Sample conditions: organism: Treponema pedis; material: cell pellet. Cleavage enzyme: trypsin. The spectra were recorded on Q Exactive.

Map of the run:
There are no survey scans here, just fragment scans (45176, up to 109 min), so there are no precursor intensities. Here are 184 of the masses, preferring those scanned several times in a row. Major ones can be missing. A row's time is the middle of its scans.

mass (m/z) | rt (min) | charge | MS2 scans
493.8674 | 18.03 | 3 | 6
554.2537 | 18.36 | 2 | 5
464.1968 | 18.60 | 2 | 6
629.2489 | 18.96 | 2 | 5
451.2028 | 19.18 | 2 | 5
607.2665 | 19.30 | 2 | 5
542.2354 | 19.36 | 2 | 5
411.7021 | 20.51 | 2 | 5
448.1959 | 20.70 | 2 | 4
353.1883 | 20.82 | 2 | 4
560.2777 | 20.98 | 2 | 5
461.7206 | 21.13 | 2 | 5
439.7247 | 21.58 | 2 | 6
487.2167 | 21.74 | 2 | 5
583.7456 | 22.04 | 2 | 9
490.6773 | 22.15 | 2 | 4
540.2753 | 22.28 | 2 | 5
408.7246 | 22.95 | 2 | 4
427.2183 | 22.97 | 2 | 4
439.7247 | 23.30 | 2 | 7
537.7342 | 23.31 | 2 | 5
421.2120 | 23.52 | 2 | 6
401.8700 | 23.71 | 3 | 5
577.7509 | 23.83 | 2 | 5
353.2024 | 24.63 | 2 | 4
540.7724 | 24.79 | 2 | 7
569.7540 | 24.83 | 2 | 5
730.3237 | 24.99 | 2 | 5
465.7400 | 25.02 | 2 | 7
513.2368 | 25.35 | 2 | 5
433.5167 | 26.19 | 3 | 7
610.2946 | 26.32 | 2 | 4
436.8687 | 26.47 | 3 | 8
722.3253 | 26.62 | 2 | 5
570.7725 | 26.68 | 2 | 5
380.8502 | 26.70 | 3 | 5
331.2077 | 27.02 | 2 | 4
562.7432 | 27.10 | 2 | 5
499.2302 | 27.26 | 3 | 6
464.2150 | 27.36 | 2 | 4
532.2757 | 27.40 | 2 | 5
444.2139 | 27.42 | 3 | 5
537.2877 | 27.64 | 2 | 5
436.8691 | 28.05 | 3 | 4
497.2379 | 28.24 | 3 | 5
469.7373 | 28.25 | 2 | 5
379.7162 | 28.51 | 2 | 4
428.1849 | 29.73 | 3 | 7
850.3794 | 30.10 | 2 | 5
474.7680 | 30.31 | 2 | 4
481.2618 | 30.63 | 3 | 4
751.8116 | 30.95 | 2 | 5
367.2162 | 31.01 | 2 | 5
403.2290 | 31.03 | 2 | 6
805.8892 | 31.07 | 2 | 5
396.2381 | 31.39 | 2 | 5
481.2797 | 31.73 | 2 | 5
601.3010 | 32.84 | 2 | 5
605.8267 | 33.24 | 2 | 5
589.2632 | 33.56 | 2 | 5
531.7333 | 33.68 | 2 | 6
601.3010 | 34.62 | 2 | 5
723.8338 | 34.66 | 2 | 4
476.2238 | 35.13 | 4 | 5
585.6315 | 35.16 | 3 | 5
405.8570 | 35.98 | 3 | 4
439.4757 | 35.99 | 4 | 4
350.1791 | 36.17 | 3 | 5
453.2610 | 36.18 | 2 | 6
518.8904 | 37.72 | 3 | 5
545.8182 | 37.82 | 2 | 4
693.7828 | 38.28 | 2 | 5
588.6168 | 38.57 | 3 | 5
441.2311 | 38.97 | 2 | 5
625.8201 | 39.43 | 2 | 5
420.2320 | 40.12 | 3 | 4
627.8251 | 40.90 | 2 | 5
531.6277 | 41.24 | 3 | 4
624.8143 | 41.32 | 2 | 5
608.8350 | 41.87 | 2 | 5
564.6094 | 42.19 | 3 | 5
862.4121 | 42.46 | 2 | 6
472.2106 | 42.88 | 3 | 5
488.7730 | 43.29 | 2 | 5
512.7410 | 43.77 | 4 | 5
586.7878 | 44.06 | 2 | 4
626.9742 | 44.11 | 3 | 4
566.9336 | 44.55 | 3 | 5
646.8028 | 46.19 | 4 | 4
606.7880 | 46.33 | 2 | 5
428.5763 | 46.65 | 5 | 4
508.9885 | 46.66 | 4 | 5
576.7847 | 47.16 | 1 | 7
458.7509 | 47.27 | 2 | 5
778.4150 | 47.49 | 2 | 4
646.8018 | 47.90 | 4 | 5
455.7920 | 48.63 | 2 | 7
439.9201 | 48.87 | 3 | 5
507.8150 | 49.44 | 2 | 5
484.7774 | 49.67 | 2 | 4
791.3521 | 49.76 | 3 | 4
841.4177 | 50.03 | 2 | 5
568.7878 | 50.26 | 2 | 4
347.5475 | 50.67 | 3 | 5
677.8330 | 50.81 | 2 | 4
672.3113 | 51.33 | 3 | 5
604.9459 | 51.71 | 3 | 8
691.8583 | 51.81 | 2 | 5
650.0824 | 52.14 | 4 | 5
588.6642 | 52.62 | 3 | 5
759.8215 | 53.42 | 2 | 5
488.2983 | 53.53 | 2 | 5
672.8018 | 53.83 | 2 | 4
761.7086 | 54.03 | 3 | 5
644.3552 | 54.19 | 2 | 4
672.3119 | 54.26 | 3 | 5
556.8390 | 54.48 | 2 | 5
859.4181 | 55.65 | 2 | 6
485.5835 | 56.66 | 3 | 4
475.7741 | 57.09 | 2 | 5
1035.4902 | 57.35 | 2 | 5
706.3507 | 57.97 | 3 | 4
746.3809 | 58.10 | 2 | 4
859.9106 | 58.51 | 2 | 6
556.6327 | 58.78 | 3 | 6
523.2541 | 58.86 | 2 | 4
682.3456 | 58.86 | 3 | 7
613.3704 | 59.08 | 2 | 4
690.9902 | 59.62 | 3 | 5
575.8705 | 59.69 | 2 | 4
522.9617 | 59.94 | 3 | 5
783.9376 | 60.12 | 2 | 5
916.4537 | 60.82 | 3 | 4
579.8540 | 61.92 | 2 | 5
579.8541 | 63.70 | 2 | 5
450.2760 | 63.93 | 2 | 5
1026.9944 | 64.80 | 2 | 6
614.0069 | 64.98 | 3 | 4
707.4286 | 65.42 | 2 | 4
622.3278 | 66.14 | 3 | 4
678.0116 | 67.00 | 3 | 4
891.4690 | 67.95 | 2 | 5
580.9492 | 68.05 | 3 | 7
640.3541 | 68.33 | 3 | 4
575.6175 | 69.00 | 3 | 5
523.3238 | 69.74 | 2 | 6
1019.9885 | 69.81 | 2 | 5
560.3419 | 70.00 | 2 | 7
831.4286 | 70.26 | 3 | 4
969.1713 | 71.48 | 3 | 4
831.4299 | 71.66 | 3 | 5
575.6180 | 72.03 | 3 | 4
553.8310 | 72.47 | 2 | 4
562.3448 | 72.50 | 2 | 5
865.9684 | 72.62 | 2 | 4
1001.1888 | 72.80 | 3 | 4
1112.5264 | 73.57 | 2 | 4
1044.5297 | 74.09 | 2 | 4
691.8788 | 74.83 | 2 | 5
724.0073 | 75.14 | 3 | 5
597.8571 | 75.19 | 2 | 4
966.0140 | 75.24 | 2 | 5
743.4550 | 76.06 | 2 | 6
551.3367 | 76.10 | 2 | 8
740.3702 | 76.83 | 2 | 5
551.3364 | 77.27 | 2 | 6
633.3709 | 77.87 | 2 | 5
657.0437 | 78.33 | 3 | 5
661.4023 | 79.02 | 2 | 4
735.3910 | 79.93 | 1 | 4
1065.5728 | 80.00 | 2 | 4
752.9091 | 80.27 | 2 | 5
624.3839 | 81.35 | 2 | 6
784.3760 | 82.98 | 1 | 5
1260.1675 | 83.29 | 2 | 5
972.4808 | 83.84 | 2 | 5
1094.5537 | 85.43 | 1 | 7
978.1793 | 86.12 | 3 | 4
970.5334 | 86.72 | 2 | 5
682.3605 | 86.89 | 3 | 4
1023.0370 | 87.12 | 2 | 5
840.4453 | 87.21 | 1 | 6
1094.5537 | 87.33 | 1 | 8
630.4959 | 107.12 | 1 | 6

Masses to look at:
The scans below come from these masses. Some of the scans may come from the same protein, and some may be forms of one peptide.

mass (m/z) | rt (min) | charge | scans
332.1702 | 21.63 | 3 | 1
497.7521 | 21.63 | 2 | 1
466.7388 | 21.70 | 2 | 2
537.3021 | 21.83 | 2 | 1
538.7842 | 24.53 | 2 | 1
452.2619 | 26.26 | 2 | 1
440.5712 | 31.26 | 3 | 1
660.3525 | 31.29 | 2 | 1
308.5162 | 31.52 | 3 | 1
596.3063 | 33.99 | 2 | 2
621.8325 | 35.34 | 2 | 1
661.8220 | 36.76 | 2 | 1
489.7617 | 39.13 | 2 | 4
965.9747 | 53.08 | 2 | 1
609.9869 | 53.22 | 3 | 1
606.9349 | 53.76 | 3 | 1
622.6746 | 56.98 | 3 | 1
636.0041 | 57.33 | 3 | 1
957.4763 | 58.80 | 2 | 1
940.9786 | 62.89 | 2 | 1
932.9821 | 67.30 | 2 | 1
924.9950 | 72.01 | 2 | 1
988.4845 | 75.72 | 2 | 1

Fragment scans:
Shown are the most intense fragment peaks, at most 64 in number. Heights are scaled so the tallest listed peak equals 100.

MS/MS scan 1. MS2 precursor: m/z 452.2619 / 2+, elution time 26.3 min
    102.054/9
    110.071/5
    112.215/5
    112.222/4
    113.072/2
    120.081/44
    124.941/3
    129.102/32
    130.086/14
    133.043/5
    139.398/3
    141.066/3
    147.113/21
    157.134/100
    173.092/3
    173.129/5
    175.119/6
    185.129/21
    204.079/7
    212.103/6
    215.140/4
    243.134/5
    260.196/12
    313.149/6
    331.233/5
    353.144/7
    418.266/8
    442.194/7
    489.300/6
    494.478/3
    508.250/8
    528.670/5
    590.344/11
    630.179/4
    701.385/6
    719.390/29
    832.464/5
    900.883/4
Possible identities: {"ALETASALK": "99%"}
From: Rpn family recombination-promoting nuclease/putative transposase (TPE_1400, S5ZUM9, Treponema pedis)
Peak identities:
147.113,y_1+
260.196,y_2+
331.233,y_3+
418.266,y_4+
489.300,y_5+
590.344,y_6+
719.390,y_7+
832.464,y_8+
185.129,b_2+
129.102,y_1-H2O+
130.086,y_1-NH3+
701.385,y_7-H2O+
157.134,a_2+
173.092,int(TA)
215.140,int(LE-CO)
243.134,int(LE)
102.054,imm. E

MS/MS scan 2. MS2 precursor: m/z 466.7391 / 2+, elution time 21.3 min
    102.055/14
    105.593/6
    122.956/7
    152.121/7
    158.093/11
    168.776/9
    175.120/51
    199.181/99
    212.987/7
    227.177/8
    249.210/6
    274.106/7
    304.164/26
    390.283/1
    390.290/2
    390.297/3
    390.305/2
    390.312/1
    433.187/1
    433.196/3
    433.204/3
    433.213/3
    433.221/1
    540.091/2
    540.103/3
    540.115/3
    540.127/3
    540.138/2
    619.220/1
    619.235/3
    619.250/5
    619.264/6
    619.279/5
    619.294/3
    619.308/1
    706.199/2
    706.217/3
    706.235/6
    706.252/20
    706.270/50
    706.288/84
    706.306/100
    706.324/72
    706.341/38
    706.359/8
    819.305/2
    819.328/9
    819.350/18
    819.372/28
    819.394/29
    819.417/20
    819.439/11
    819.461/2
Possible identities: {"ILSGEEER": "99%"}
From: Ribonuclease Y (rny, S6A3K1, Treponema pedis)
Peak identities:
175.120,y_1+
304.164,y_2+
433.204,y_3+
619.264,y_5+
706.306,y_6+
819.394,y_7+
227.177,b_2+
158.093,y_1-NH3+
199.181,a_2+
274.106,int(SGE)
102.055,imm. E

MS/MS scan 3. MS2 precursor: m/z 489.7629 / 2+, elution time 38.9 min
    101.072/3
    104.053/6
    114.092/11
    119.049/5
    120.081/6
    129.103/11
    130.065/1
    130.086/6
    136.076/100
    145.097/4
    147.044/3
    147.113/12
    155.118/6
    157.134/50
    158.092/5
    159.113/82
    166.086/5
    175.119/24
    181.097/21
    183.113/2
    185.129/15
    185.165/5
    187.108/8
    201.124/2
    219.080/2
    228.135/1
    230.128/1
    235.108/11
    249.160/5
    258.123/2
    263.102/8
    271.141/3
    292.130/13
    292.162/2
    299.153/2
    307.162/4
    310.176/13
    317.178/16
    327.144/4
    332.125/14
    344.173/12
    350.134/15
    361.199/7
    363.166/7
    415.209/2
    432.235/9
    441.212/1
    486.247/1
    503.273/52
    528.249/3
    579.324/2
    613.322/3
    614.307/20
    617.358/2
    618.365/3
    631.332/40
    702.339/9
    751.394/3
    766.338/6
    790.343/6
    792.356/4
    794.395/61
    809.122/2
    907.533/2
Possible identities: {"ALYQAAWR": "99%"}
From: Rpn family recombination-promoting nuclease/putative transposase (TPE_1400, S5ZUM9, Treponema pedis)
Peak identities:
175.119,y_1+
361.199,y_2+
432.235,y_3+
503.273,y_4+
631.332,y_5+
794.395,y_6+
185.129,b_2+
158.092,y_1-NH3+
344.173,y_2-NH3+
415.209,y_3-NH3+
486.247,y_4-NH3+
614.307,y_5-NH3+
157.134,a_2+
230.128,int(AW-CO)
258.123,int(AW)
271.141,int(QAA)
292.130,int(YQ)
363.166,int(YQA)
101.072,imm. Q
136.076,imm. Y

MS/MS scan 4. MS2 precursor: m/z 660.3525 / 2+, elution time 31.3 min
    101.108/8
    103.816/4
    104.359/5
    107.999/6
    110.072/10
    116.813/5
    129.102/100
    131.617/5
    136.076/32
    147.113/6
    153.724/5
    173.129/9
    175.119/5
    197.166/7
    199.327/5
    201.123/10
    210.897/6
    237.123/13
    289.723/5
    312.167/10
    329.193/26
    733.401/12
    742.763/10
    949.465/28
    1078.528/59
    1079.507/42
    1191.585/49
Possible identities: {"KIESELQYPGR": "99%"}
From: Ribonuclease Y (rny, S6A3K1, Treponema pedis)
Peak identities:
175.119,y_1+
329.193,y_3+
733.401,y_6+
949.465,y_8+
1078.528,y_9+
1191.585,y_10+
312.167,y_3-NH3+
101.108,a_1+
136.076,imm. Y

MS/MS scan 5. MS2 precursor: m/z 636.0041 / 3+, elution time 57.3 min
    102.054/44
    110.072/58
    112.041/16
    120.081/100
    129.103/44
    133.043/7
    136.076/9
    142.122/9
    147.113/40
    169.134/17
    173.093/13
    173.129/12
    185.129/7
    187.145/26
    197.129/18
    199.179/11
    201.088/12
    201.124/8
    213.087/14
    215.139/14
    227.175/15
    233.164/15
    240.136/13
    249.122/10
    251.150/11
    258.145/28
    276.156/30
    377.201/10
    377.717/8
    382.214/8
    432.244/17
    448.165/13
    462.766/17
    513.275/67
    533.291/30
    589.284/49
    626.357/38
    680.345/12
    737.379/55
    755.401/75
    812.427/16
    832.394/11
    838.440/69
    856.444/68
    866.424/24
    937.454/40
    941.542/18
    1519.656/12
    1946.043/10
Possible identities: {"RLENLETLAEGFTGVEK": "99%"}
From: Ribonuclease Y (rny, S6A3K1, Treponema pedis)
Peak identities:
147.113,y_1+
276.156,y_2+
432.244,y_4+
533.291,y_5+
737.379,y_7+
866.424,y_8+
937.454,y_9+
513.275,b_4+
626.357,b_5+
755.401,b_6+
856.444,b_7+
129.103,y_1-H2O+
258.145,y_2-H2O+
382.214,b_3-NH3+
838.440,b_7-H2O+
173.093,int(AE-CO)
185.129,int(LA)
187.145,int(TL-CO)
197.129,int(TL-H2O)
201.088,int(AE)
215.139,int(TL)
249.122,int(FT)
102.054,imm. E
120.081,imm. F

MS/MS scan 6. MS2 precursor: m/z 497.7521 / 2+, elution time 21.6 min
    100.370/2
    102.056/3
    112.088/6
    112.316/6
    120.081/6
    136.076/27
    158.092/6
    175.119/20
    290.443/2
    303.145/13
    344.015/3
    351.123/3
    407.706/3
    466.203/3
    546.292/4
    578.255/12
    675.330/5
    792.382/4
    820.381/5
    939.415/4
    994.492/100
Possible identities: {"YREELER": "98%"}
From: Ribonuclease Y (rny, S6A3K1, Treponema pedis)
Peak identities:
175.119,y_1+
546.292,y_4+
675.330,y_5+
578.255,b_4+
820.381,b_6+
158.092,y_1-NH3+
407.706,y_6-NH3++
303.145,b_2-NH3+
994.492,precursor+
102.056,imm. E
112.088,imm. R-NH3
136.076,imm. Y

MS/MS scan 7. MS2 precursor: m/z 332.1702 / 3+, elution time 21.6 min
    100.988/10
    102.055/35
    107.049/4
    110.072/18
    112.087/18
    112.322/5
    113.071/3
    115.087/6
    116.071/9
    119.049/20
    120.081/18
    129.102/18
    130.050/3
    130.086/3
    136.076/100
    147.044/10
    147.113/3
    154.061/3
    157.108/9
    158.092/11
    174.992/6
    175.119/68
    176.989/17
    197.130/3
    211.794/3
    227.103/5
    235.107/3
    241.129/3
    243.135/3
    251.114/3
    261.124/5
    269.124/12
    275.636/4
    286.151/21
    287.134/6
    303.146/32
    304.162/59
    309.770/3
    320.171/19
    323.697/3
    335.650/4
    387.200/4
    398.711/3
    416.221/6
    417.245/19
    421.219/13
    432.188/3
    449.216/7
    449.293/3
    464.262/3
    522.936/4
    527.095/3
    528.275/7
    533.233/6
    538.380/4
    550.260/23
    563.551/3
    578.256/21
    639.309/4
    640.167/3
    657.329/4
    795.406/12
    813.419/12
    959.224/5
Possible identities: {"YREELER": "99%"}
From: Ribonuclease Y (rny, S6A3K1, Treponema pedis)
Peak identities:
175.119,y_1+
304.162,y_2+
417.245,y_3+
416.221,y_6++
320.171,b_2+
449.216,b_3+
578.256,b_4+
157.108,y_1-H2O+
158.092,y_1-NH3+
286.151,y_2-H2O+
287.134,y_2-NH3+
528.275,y_4-H2O+
657.329,y_5-H2O+
813.419,y_6-H2O+
303.146,b_2-NH3+
432.188,b_3-NH3+
421.219,a_3+
550.260,a_4+
243.135,int(EL)
102.055,imm. E
112.087,imm. R-NH3
136.076,imm. Y

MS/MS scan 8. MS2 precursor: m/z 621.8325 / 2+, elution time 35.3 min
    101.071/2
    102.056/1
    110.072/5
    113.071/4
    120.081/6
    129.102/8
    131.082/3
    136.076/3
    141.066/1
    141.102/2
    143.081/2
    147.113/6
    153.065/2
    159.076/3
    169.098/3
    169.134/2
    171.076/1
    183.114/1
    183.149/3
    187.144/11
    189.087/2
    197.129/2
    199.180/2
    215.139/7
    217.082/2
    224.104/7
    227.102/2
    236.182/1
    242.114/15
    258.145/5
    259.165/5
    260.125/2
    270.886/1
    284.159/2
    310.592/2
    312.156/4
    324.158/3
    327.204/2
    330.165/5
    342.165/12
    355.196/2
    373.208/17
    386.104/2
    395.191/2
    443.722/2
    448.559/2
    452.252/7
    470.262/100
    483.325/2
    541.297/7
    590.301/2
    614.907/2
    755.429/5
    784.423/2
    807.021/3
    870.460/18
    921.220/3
Possible identities: {"ASTLDTLAPPEK": "99%"}
From: Rpn family recombination-promoting nuclease/putative transposase (TPE_1400, S5ZUM9, Treponema pedis)
Peak identities:
147.113,y_1+
470.262,y_4+
541.297,y_5+
755.429,y_7+
159.076,b_2+
260.125,b_3+
373.208,b_4+
870.460,b_9+
129.102,y_1-H2O+
258.145,y_2-H2O+
452.252,y_4-H2O+
141.066,b_2-H2O+
242.114,b_3-H2O+
355.196,b_4-H2O+
131.082,a_2+
141.102,int(AP-CO)
169.098,int(AP)
171.076,int(ST-H2O)
187.144,int(TL-CO)
189.087,int(ST)
197.129,int(TL-H2O)
215.139,int(TL)
217.082,int(DT)
227.102,int(PE)
312.156,int(TLD-H2O)
324.158,int(PPE)
330.165,int(TLD)
395.191,int(APPE)
102.056,imm. E

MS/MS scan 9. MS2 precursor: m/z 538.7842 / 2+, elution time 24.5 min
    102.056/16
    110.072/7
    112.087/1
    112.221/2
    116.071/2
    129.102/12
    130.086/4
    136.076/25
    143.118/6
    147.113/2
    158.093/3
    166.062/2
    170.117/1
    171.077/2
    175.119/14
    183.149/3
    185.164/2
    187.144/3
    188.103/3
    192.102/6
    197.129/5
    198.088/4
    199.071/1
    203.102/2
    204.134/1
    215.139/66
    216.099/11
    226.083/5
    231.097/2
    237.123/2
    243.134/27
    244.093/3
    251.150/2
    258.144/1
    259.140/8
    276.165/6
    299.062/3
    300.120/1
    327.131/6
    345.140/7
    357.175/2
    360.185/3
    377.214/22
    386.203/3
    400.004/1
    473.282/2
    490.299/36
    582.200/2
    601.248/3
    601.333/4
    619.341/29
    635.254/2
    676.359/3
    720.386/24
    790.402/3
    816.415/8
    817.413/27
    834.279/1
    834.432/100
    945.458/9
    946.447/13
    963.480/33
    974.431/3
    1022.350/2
Possible identities: {"LENTELTTR": "99%"}
From: Rpn family recombination-promoting nuclease/putative transposase (TPE_1400, S5ZUM9, Treponema pedis)
Peak identities:
175.119,y_1+
276.165,y_2+
377.214,y_3+
490.299,y_4+
619.341,y_5+
720.386,y_6+
834.432,y_7+
963.480,y_8+
243.134,b_2+
357.175,b_3+
158.093,y_1-NH3+
259.140,y_2-NH3+
360.185,y_3-NH3+
601.333,y_5-H2O+
816.415,y_7-H2O+
817.413,y_7-NH3+
945.458,y_8-H2O+
946.447,y_8-NH3+
215.139,a_2+
188.103,int(NT-CO)
198.088,int(NT-H2O)
203.102,int(TT)
216.099,int(NT)
226.083,int(EN-H2O)
231.097,int(TE)
244.093,int(EN)
327.131,int(ENT-H2O)
345.140,int(ENT)
102.056,imm. E
112.087,imm. R-NH3

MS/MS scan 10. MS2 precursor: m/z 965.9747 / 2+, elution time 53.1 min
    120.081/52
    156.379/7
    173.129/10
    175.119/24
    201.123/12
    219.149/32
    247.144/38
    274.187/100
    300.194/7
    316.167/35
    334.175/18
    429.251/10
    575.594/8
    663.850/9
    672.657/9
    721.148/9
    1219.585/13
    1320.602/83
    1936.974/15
Possible identities: {"FVSLVTGM(ox)QENTFADVR isolated at M+1": "90%"}
From: a variant or close relative of Rpn family recombination-promoting nuclease/putative transposase (TPE_1400, S5ZUM9, Treponema pedis)
Peak identities:
175.119,y_1+
274.187,y_2+
247.144,b_2+
334.175,b_3+
316.167,b_3-H2O+
429.251,b_4-H2O+
219.149,a_2+
173.129,int(SL-CO)
201.123,int(SL)
300.194,int(VSL)
120.081,imm. F

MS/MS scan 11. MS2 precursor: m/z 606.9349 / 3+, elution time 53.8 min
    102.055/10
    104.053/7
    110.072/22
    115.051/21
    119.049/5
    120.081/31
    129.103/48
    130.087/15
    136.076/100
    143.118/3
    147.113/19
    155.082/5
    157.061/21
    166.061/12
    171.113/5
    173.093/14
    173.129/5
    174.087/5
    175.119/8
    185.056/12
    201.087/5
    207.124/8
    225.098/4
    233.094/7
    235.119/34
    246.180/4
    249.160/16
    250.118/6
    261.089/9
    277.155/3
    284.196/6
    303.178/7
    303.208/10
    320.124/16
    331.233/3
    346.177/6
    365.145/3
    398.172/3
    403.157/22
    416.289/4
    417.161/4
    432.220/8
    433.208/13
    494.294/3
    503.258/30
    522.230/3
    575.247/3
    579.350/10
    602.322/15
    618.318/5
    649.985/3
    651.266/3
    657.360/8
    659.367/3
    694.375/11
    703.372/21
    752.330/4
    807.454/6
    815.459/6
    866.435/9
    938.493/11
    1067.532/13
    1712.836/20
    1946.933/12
Possible identities: {"AEDTMEEFYTVAEQR": "99%"}
From: Rpn family recombination-promoting nuclease/putative transposase (TPE_1400, S5ZUM9, Treponema pedis)
Peak identities:
175.119,y_1+
303.178,y_2+
432.220,y_3+
503.258,y_4+
602.322,y_5+
703.372,y_6+
866.435,y_7+
201.087,b_2+
417.161,b_4+
173.093,a_2+
102.055,imm. E
104.053,imm. M
120.081,imm. F
136.076,imm. Y
Likely co-fragmented peptide: SNYIPHSAEETKEMLDYIGVK (4+, m/z 606.80): y_1+ 147.113, y_2+ 246.180, b_3+ 365.145, y_4+ 416.289, y_5+ 579.350, y_6+ 694.375, y_15+ 1712.836

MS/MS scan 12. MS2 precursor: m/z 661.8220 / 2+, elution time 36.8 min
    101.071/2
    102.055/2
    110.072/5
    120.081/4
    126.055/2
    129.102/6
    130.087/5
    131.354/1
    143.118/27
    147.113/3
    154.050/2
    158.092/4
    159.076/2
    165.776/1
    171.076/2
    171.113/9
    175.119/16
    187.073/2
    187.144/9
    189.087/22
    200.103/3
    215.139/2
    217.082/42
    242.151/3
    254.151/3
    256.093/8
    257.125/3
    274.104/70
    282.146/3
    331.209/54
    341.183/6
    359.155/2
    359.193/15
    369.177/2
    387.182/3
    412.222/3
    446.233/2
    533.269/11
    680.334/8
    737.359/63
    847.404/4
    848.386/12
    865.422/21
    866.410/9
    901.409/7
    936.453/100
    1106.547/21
Possible identities: {"SEGIAQGFSDGVR": "99%"}
From: Rpn family recombination-promoting nuclease/putative transposase (TPE_1400, S5ZUM9, Treponema pedis)
Peak identities:
175.119,y_1+
331.209,y_3+
446.233,y_4+
533.269,y_5+
680.334,y_6+
737.359,y_7+
865.422,y_8+
936.453,y_9+
217.082,b_2+
274.104,b_3+
158.092,y_1-NH3+
847.404,y_8-H2O+
848.386,y_8-NH3+
256.093,b_3-H2O+
189.087,a_2+
143.118,int(GI-CO)
159.076,int(EG-CO)
171.113,int(GI)
187.073,int(EG)
200.103,int(AQ)
242.151,int(GIA)
257.125,int(AQG)
359.155,int(SDGV)
101.071,imm. Q
102.055,imm. E
120.081,imm. F

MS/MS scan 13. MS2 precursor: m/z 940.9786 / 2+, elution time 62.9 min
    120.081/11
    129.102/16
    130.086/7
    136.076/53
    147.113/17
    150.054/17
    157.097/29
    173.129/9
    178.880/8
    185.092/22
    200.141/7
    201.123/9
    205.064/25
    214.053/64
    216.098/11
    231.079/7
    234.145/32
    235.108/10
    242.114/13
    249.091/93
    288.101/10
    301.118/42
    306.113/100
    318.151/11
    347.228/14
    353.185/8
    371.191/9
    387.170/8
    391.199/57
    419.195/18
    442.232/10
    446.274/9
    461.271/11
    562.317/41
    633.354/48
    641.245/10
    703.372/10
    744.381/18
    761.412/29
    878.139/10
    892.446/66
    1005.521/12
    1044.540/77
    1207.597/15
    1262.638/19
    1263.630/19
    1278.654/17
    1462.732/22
Possible identities: {"TM(ox)GLSIEQIMQATNLSK": "99%"}
From: Rpn family recombination-promoting nuclease/putative transposase (TPE_1400, S5ZUM9, Treponema pedis)
Peak identities:
147.113,y_1+
234.145,y_2+
347.228,y_3+
461.271,y_4+
562.317,y_5+
633.354,y_6+
761.412,y_7+
892.446,y_8+
1262.638,y_11+
249.091,b_2+
306.113,b_3+
419.195,b_4+
129.102,y_1-H2O+
130.086,y_1-NH3+
744.381,y_7-NH3+
185.092,b_2-CH4SO+
231.079,b_2-H2O+
242.114,b_3-CH4SO+
288.101,b_3-H2O+
442.232,b_5-CH4SO+
391.199,a_4+
173.129,int(LS-CO)
201.123,int(LS)
205.064,int(M(ox)G)
216.098,int(TN)
371.191,int(IEQ)

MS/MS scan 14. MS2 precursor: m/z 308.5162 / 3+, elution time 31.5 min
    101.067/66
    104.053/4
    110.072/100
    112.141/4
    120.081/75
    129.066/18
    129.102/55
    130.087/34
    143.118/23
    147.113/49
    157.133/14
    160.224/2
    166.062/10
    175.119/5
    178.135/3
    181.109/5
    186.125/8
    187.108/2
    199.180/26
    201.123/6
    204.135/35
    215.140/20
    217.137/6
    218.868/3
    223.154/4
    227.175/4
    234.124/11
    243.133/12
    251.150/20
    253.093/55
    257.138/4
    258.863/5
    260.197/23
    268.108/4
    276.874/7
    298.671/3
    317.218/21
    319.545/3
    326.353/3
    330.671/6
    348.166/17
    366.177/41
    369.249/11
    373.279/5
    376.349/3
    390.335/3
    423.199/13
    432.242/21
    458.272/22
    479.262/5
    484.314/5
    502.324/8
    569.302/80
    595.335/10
Possible identities: {"GALLHDIGK": "99%"}
From: Ribonuclease Y (rny, S6A3K1, Treponema pedis)
Peak identities:
147.113,y_1+
204.135,y_2+
317.218,y_3+
432.242,y_4+
569.302,y_5+
129.066,b_2+
129.102,y_1-H2O+
130.087,y_1-NH3+
186.125,y_2-H2O+
187.108,y_2-NH3+
366.177,int(LHD)
423.199,int(HDIG)
479.262,int(LLHD)
110.072,imm. H

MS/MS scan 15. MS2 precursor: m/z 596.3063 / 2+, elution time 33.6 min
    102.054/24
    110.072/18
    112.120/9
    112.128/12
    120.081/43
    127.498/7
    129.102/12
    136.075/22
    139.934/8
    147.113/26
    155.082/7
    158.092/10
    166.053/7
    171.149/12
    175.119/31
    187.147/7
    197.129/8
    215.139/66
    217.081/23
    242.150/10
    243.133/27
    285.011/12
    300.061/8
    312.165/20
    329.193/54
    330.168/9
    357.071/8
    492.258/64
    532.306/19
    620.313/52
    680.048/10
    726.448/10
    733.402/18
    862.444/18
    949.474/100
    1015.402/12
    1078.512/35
Against scan 4, this peptide measures about 128.09 Da lighter. Recurring here: that scan's y_1+, y_3+, y_6+, y_8+ and y_9+.
Possible identities: {"IESELQYPGR": "99%"}
From: Ribonuclease Y (rny, S6A3K1, Treponema pedis)
Peak identities:
175.119,y_1+
329.193,y_3+
492.258,y_4+
620.313,y_5+
733.402,y_6+
862.444,y_7+
949.474,y_8+
1078.512,y_9+
243.133,b_2+
330.168,b_3+
158.092,y_1-NH3+
312.165,y_3-NH3+
215.139,a_2+
155.082,int(PG)
217.081,int(ES)
242.150,int(LQ)
102.054,imm. E
136.075,imm. Y

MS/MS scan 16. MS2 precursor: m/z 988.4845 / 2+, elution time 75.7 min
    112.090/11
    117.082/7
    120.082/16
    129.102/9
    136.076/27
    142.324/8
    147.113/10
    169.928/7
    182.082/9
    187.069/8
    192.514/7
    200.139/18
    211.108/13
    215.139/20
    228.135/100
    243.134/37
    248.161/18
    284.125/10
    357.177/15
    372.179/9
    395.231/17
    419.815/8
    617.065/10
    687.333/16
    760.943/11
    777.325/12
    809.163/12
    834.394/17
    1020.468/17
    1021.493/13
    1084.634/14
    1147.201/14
Possible identities: {"INLEMQNIWFEYFTK": "95%"}
From: Rpn family recombination-promoting nuclease/putative transposase (TPE_1400, S5ZUM9, Treponema pedis)
Peak identities:
147.113,y_1+
248.161,y_2+
395.231,y_3+
687.333,y_5+
834.394,y_6+
1020.468,y_7+
228.135,b_2+
129.102,y_1-H2O+
211.108,b_2-NH3+
200.139,a_2+
215.139,int(LE-CO)
243.134,int(LE)
357.177,int(NLE)
120.082,imm. F
136.076,imm. Y

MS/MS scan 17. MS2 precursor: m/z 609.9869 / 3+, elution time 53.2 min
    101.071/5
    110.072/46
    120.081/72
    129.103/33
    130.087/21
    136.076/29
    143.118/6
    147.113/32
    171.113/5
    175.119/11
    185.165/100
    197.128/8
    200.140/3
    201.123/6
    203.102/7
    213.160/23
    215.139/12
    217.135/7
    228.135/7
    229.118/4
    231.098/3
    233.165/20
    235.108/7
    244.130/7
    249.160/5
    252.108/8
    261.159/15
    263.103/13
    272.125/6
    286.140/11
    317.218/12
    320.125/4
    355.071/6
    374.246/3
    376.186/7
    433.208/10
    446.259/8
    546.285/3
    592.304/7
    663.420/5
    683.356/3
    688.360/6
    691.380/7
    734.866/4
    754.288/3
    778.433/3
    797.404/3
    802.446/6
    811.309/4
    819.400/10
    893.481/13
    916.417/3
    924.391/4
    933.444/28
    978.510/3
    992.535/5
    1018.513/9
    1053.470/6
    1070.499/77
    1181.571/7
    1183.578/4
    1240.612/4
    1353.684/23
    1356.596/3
Possible identities: {"VLFDLGIHNMNQEGIK": "99%"}
From: Ribonuclease Y (rny, S6A3K1, Treponema pedis)
Peak identities:
147.113,y_1+
317.218,y_3+
446.259,y_4+
688.360,y_6+
819.400,y_7+
933.444,y_8+
1070.499,y_9+
1183.578,y_10+
592.304,y_10++
1240.612,y_11+
1353.684,y_12+
734.866,y_13++
213.160,b_2+
129.103,y_1-H2O+
130.087,y_1-NH3+
916.417,y_8-NH3+
1053.470,y_9-NH3+
992.535,b_9-NH3+
185.165,a_2+
143.118,int(LG-CO)
171.113,int(LG)
201.123,int(DL-CO)
229.118,int(DL)
233.165,int(LF-CO)
235.108,int(FD-CO)
252.108,int(HN)
261.159,int(LF)
263.103,int(FD)
286.140,int(DLG)
376.186,int(LFD)
433.208,int(FDLG)
101.071,imm. Q
110.072,imm. H
120.081,imm. F

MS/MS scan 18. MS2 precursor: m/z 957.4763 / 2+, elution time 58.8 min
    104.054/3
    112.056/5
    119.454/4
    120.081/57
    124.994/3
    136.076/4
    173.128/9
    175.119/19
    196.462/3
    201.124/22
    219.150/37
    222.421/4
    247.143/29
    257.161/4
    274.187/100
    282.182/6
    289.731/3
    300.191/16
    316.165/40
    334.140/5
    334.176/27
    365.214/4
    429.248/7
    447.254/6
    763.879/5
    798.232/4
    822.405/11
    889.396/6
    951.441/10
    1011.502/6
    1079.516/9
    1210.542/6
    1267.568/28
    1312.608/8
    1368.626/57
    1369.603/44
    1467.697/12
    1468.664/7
Possible identities: {"FVSLVTGMQENTFADVR": "99%"}
From: a variant or close relative of Rpn family recombination-promoting nuclease/putative transposase (TPE_1400, S5ZUM9, Treponema pedis)
Peak identities:
175.119,y_1+
274.187,y_2+
822.405,y_7+
951.441,y_8+
1079.516,y_9+
1210.542,y_10+
1267.568,y_11+
1368.626,y_12+
1467.697,y_13+
247.143,b_2+
334.176,b_3+
447.254,b_4+
257.161,y_2-NH3+
316.165,b_3-H2O+
429.248,b_4-H2O+
219.150,a_2+
173.128,int(SL-CO)
201.124,int(SL)
282.182,int(VSL-H2O)
300.191,int(VSL)
334.140,int(FAD)
104.054,imm. M
120.081,imm. F

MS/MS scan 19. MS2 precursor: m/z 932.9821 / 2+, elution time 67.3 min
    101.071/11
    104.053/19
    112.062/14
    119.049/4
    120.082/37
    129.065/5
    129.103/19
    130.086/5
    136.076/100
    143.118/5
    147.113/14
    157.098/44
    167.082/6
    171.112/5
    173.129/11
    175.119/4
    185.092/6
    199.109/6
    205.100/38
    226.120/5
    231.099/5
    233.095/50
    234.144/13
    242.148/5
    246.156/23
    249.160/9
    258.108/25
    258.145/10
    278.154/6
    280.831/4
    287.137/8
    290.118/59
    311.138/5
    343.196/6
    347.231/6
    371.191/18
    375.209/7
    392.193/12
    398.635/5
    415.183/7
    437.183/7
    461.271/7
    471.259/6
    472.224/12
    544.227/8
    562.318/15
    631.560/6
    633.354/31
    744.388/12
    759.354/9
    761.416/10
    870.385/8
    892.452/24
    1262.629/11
Against scan 13, this peptide measures about 15.99 Da lighter. Recurring here: that scan's y_2+, y_3+, y_4+, y_5+, y_6+, y_7+, y_8+ and y_11+. Shifted by that mass: scan 13's b_2+ to 233.095, b_3+ to 290.118.
Possible identities: {"TMGLSIEQIMQATNLSK": "99%"}
From: Rpn family recombination-promoting nuclease/putative transposase (TPE_1400, S5ZUM9, Treponema pedis)
Peak identities:
147.113,y_1+
234.144,y_2+
347.231,y_3+
461.271,y_4+
562.318,y_5+
633.354,y_6+
761.416,y_7+
892.452,y_8+
1262.629,y_11+
233.095,b_2+
290.118,b_3+
129.103,y_1-H2O+
130.086,y_1-NH3+
744.388,y_7-NH3+
472.224,b_5-H2O+
205.100,a_2+
143.118,int(GL-CO)
171.112,int(GL)
242.148,int(QI)
258.108,int(EQ)
258.145,int(GLS)
371.191,int(IEQ)
101.071,imm. Q
104.053,imm. M

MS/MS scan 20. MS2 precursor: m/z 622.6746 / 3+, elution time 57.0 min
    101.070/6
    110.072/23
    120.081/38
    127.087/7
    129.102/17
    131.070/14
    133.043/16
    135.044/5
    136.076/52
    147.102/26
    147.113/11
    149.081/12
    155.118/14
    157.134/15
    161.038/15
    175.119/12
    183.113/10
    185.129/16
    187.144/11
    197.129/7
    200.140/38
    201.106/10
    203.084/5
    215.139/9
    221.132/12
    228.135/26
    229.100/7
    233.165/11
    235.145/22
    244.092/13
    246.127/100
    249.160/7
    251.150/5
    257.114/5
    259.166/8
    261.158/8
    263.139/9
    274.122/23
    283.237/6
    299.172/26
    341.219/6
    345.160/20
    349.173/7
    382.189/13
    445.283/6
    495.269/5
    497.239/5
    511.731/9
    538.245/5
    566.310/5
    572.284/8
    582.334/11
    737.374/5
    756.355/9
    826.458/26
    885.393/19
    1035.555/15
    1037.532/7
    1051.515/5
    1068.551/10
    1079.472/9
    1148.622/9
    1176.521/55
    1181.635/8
Possible identities: {"C(cam)IAINILNQPFHLANK": "99%"}
From: Rpn family recombination-promoting nuclease/putative transposase (TPE_1400, S5ZUM9, Treponema pedis)
Peak identities:
147.113,y_1+
261.158,y_2+
445.283,y_4+
582.334,y_5+
826.458,y_7+
1068.551,y_9+
1181.635,y_10+
274.122,b_2+
345.160,b_3+
572.284,b_5+
129.102,y_1-H2O+
1051.515,y_9-NH3+
133.043,a_1+
246.127,a_2+
299.172,int(AIN)
341.219,int(INI)
382.189,int(PFH)
495.269,int(PFHL)
566.310,int(PFHLA)
101.070,imm. Q
110.072,imm. H
120.081,imm. F
Likely co-fragmented peptide: ITFLDTPGHEAFTMMR (3+, m/z 622.97): y_1+ 175.119, b_2+ 215.139, y_4+ 538.245, y_6+ 756.355, y_7+ 885.393, y_9+ 1079.472

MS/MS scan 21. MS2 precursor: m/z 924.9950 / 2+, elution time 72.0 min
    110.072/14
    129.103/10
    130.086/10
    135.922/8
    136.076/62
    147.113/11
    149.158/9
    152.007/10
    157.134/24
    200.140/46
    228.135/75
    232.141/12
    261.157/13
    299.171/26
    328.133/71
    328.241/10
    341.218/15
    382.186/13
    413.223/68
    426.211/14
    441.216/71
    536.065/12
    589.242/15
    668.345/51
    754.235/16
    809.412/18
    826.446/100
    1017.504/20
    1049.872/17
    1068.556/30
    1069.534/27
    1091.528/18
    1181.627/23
Possible identities: {"C(pyrocam)IAINILNQPFHLANK": "40%", "other": "60%"}
From: Rpn family recombination-promoting nuclease/putative transposase (TPE_1400, S5ZUM9, Treponema pedis), if the peptide is right
Peak identities:
147.113,y_1+
261.157,y_2+
826.446,y_7+
1068.556,y_9+
1181.627,y_10+
328.133,b_3+
441.216,b_4+
668.345,b_6+
129.103,y_1-H2O+
130.086,y_1-NH3+
413.223,a_4+
200.140,int(IN-CO)
228.135,int(IN)
299.171,int(AIN)
341.218,int(INI)
382.186,int(PFH)
110.072,imm. H

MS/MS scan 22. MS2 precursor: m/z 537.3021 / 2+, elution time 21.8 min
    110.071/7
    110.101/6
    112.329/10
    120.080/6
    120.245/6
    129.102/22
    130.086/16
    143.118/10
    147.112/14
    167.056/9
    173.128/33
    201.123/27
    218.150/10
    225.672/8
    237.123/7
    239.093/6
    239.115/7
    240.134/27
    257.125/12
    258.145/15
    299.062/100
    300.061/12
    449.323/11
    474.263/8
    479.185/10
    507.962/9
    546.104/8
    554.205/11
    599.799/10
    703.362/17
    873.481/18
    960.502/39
Possible identities: {"ISGLTQQQAK": "99%"}
From: Ribonuclease Y (rny, S6A3K1, Treponema pedis)
Peak identities:
147.112,y_1+
218.150,y_2+
474.263,y_4+
703.362,y_6+
873.481,y_8+
960.502,y_9+
201.123,b_2+
258.145,b_3+
129.102,y_1-H2O+
130.086,y_1-NH3+
240.134,b_3-H2O+
173.128,a_2+
257.125,int(QQ)

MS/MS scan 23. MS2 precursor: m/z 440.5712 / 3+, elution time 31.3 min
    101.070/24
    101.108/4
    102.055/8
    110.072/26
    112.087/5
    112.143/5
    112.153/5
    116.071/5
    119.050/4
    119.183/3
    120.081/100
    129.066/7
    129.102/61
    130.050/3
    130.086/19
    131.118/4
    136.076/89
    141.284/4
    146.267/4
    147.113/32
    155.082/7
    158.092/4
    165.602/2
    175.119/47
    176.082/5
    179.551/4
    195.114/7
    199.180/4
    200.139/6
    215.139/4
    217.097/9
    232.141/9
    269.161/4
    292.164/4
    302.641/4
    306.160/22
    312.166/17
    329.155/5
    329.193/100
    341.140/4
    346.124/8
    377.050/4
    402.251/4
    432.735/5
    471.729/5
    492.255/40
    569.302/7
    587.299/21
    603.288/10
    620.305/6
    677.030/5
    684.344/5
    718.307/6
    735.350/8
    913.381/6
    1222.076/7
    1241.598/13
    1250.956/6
Relative to scan 15, the neutral mass is about 128.09 Da heavier. Recurring here: scan 15's y_1+, y_3+, y_4+ and y_5+.
Possible identities: {"KIESELQYPGR": "99%"}
From: Ribonuclease Y (rny, S6A3K1, Treponema pedis)
Peak identities:
175.119,y_1+
232.141,y_2+
329.193,y_3+
492.255,y_4+
620.305,y_5+
587.299,b_5+
158.092,y_1-NH3+
312.166,y_3-NH3+
603.288,y_5-NH3+
569.302,b_5-H2O+
101.108,a_1+
155.082,int(PG)
346.124,int(ESE)
101.070,imm. Q
102.055,imm. E
112.087,imm. R-NH3
136.076,imm. Y

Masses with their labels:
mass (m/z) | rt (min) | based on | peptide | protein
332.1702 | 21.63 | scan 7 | YREELER | rny
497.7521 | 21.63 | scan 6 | YREELER | rny
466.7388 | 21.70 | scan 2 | ILSGEEER | rny
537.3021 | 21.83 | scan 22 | ISGLTQQQAK | rny
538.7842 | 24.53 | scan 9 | LENTELTTR | Rpn family recombination-promoting nuclease/putative transposase (S5ZUM9)
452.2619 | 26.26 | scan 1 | ALETASALK | Rpn family recombination-promoting nuclease/putative transposase (S5ZUM9)
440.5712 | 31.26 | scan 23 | KIESELQYPGR | rny
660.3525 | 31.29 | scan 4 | KIESELQYPGR | rny
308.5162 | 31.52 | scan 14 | GALLHDIGK | rny
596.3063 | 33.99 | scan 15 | IESELQYPGR | rny
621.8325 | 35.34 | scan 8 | ASTLDTLAPPEK | Rpn family recombination-promoting nuclease/putative transposase (S5ZUM9)
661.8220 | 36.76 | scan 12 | SEGIAQGFSDGVR | Rpn family recombination-promoting nuclease/putative transposase (S5ZUM9)
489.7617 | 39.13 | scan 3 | ALYQAAWR | Rpn family recombination-promoting nuclease/putative transposase (S5ZUM9)
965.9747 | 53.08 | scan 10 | FVSLVTGM(ox)QENTFADVR isolated at M+1 | a variant or close relative of Rpn family recombination-promoting nuclease/putative transposase (S5ZUM9)
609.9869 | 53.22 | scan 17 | VLFDLGIHNMNQEGIK | rny
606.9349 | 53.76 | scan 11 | AEDTMEEFYTVAEQR | Rpn family recombination-promoting nuclease/putative transposase (S5ZUM9)
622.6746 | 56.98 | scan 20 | C(cam)IAINILNQPFHLANK | Rpn family recombination-promoting nuclease/putative transposase (S5ZUM9)
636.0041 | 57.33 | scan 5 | RLENLETLAEGFTGVEK | rny
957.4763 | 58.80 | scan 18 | FVSLVTGMQENTFADVR | a variant or close relative of Rpn family recombination-promoting nuclease/putative transposase (S5ZUM9)
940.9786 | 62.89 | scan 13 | TM(ox)GLSIEQIMQATNLSK | Rpn family recombination-promoting nuclease/putative transposase (S5ZUM9)
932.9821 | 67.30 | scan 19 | TMGLSIEQIMQATNLSK | Rpn family recombination-promoting nuclease/putative transposase (S5ZUM9)
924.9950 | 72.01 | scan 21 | C(pyrocam)IAINILNQPFHLANK (only a guess) | Rpn family recombination-promoting nuclease/putative transposase (S5ZUM9), if the peptide is right
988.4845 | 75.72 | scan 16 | INLEMQNIWFEYFTK | Rpn family recombination-promoting nuclease/putative transposase (S5ZUM9)

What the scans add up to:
- Scans 1, 3, 8, 9, 10, 11, 12, 13, 16, 18, 19 and 20: 10 peptides of Rpn family recombination-promoting nuclease/putative transposase (TPE_1400, S5ZUM9, Treponema pedis) or of its close relatives. Scan 21 may belong here too.
- Scans 2, 4, 5, 6, 7, 14, 15, 17, 22 and 23: 8 peptides of Ribonuclease Y (rny, S6A3K1, Treponema pedis). These scans cover residues 121-145, 295-310, 353-361, 433-449 and 483-493 of its 509 residues.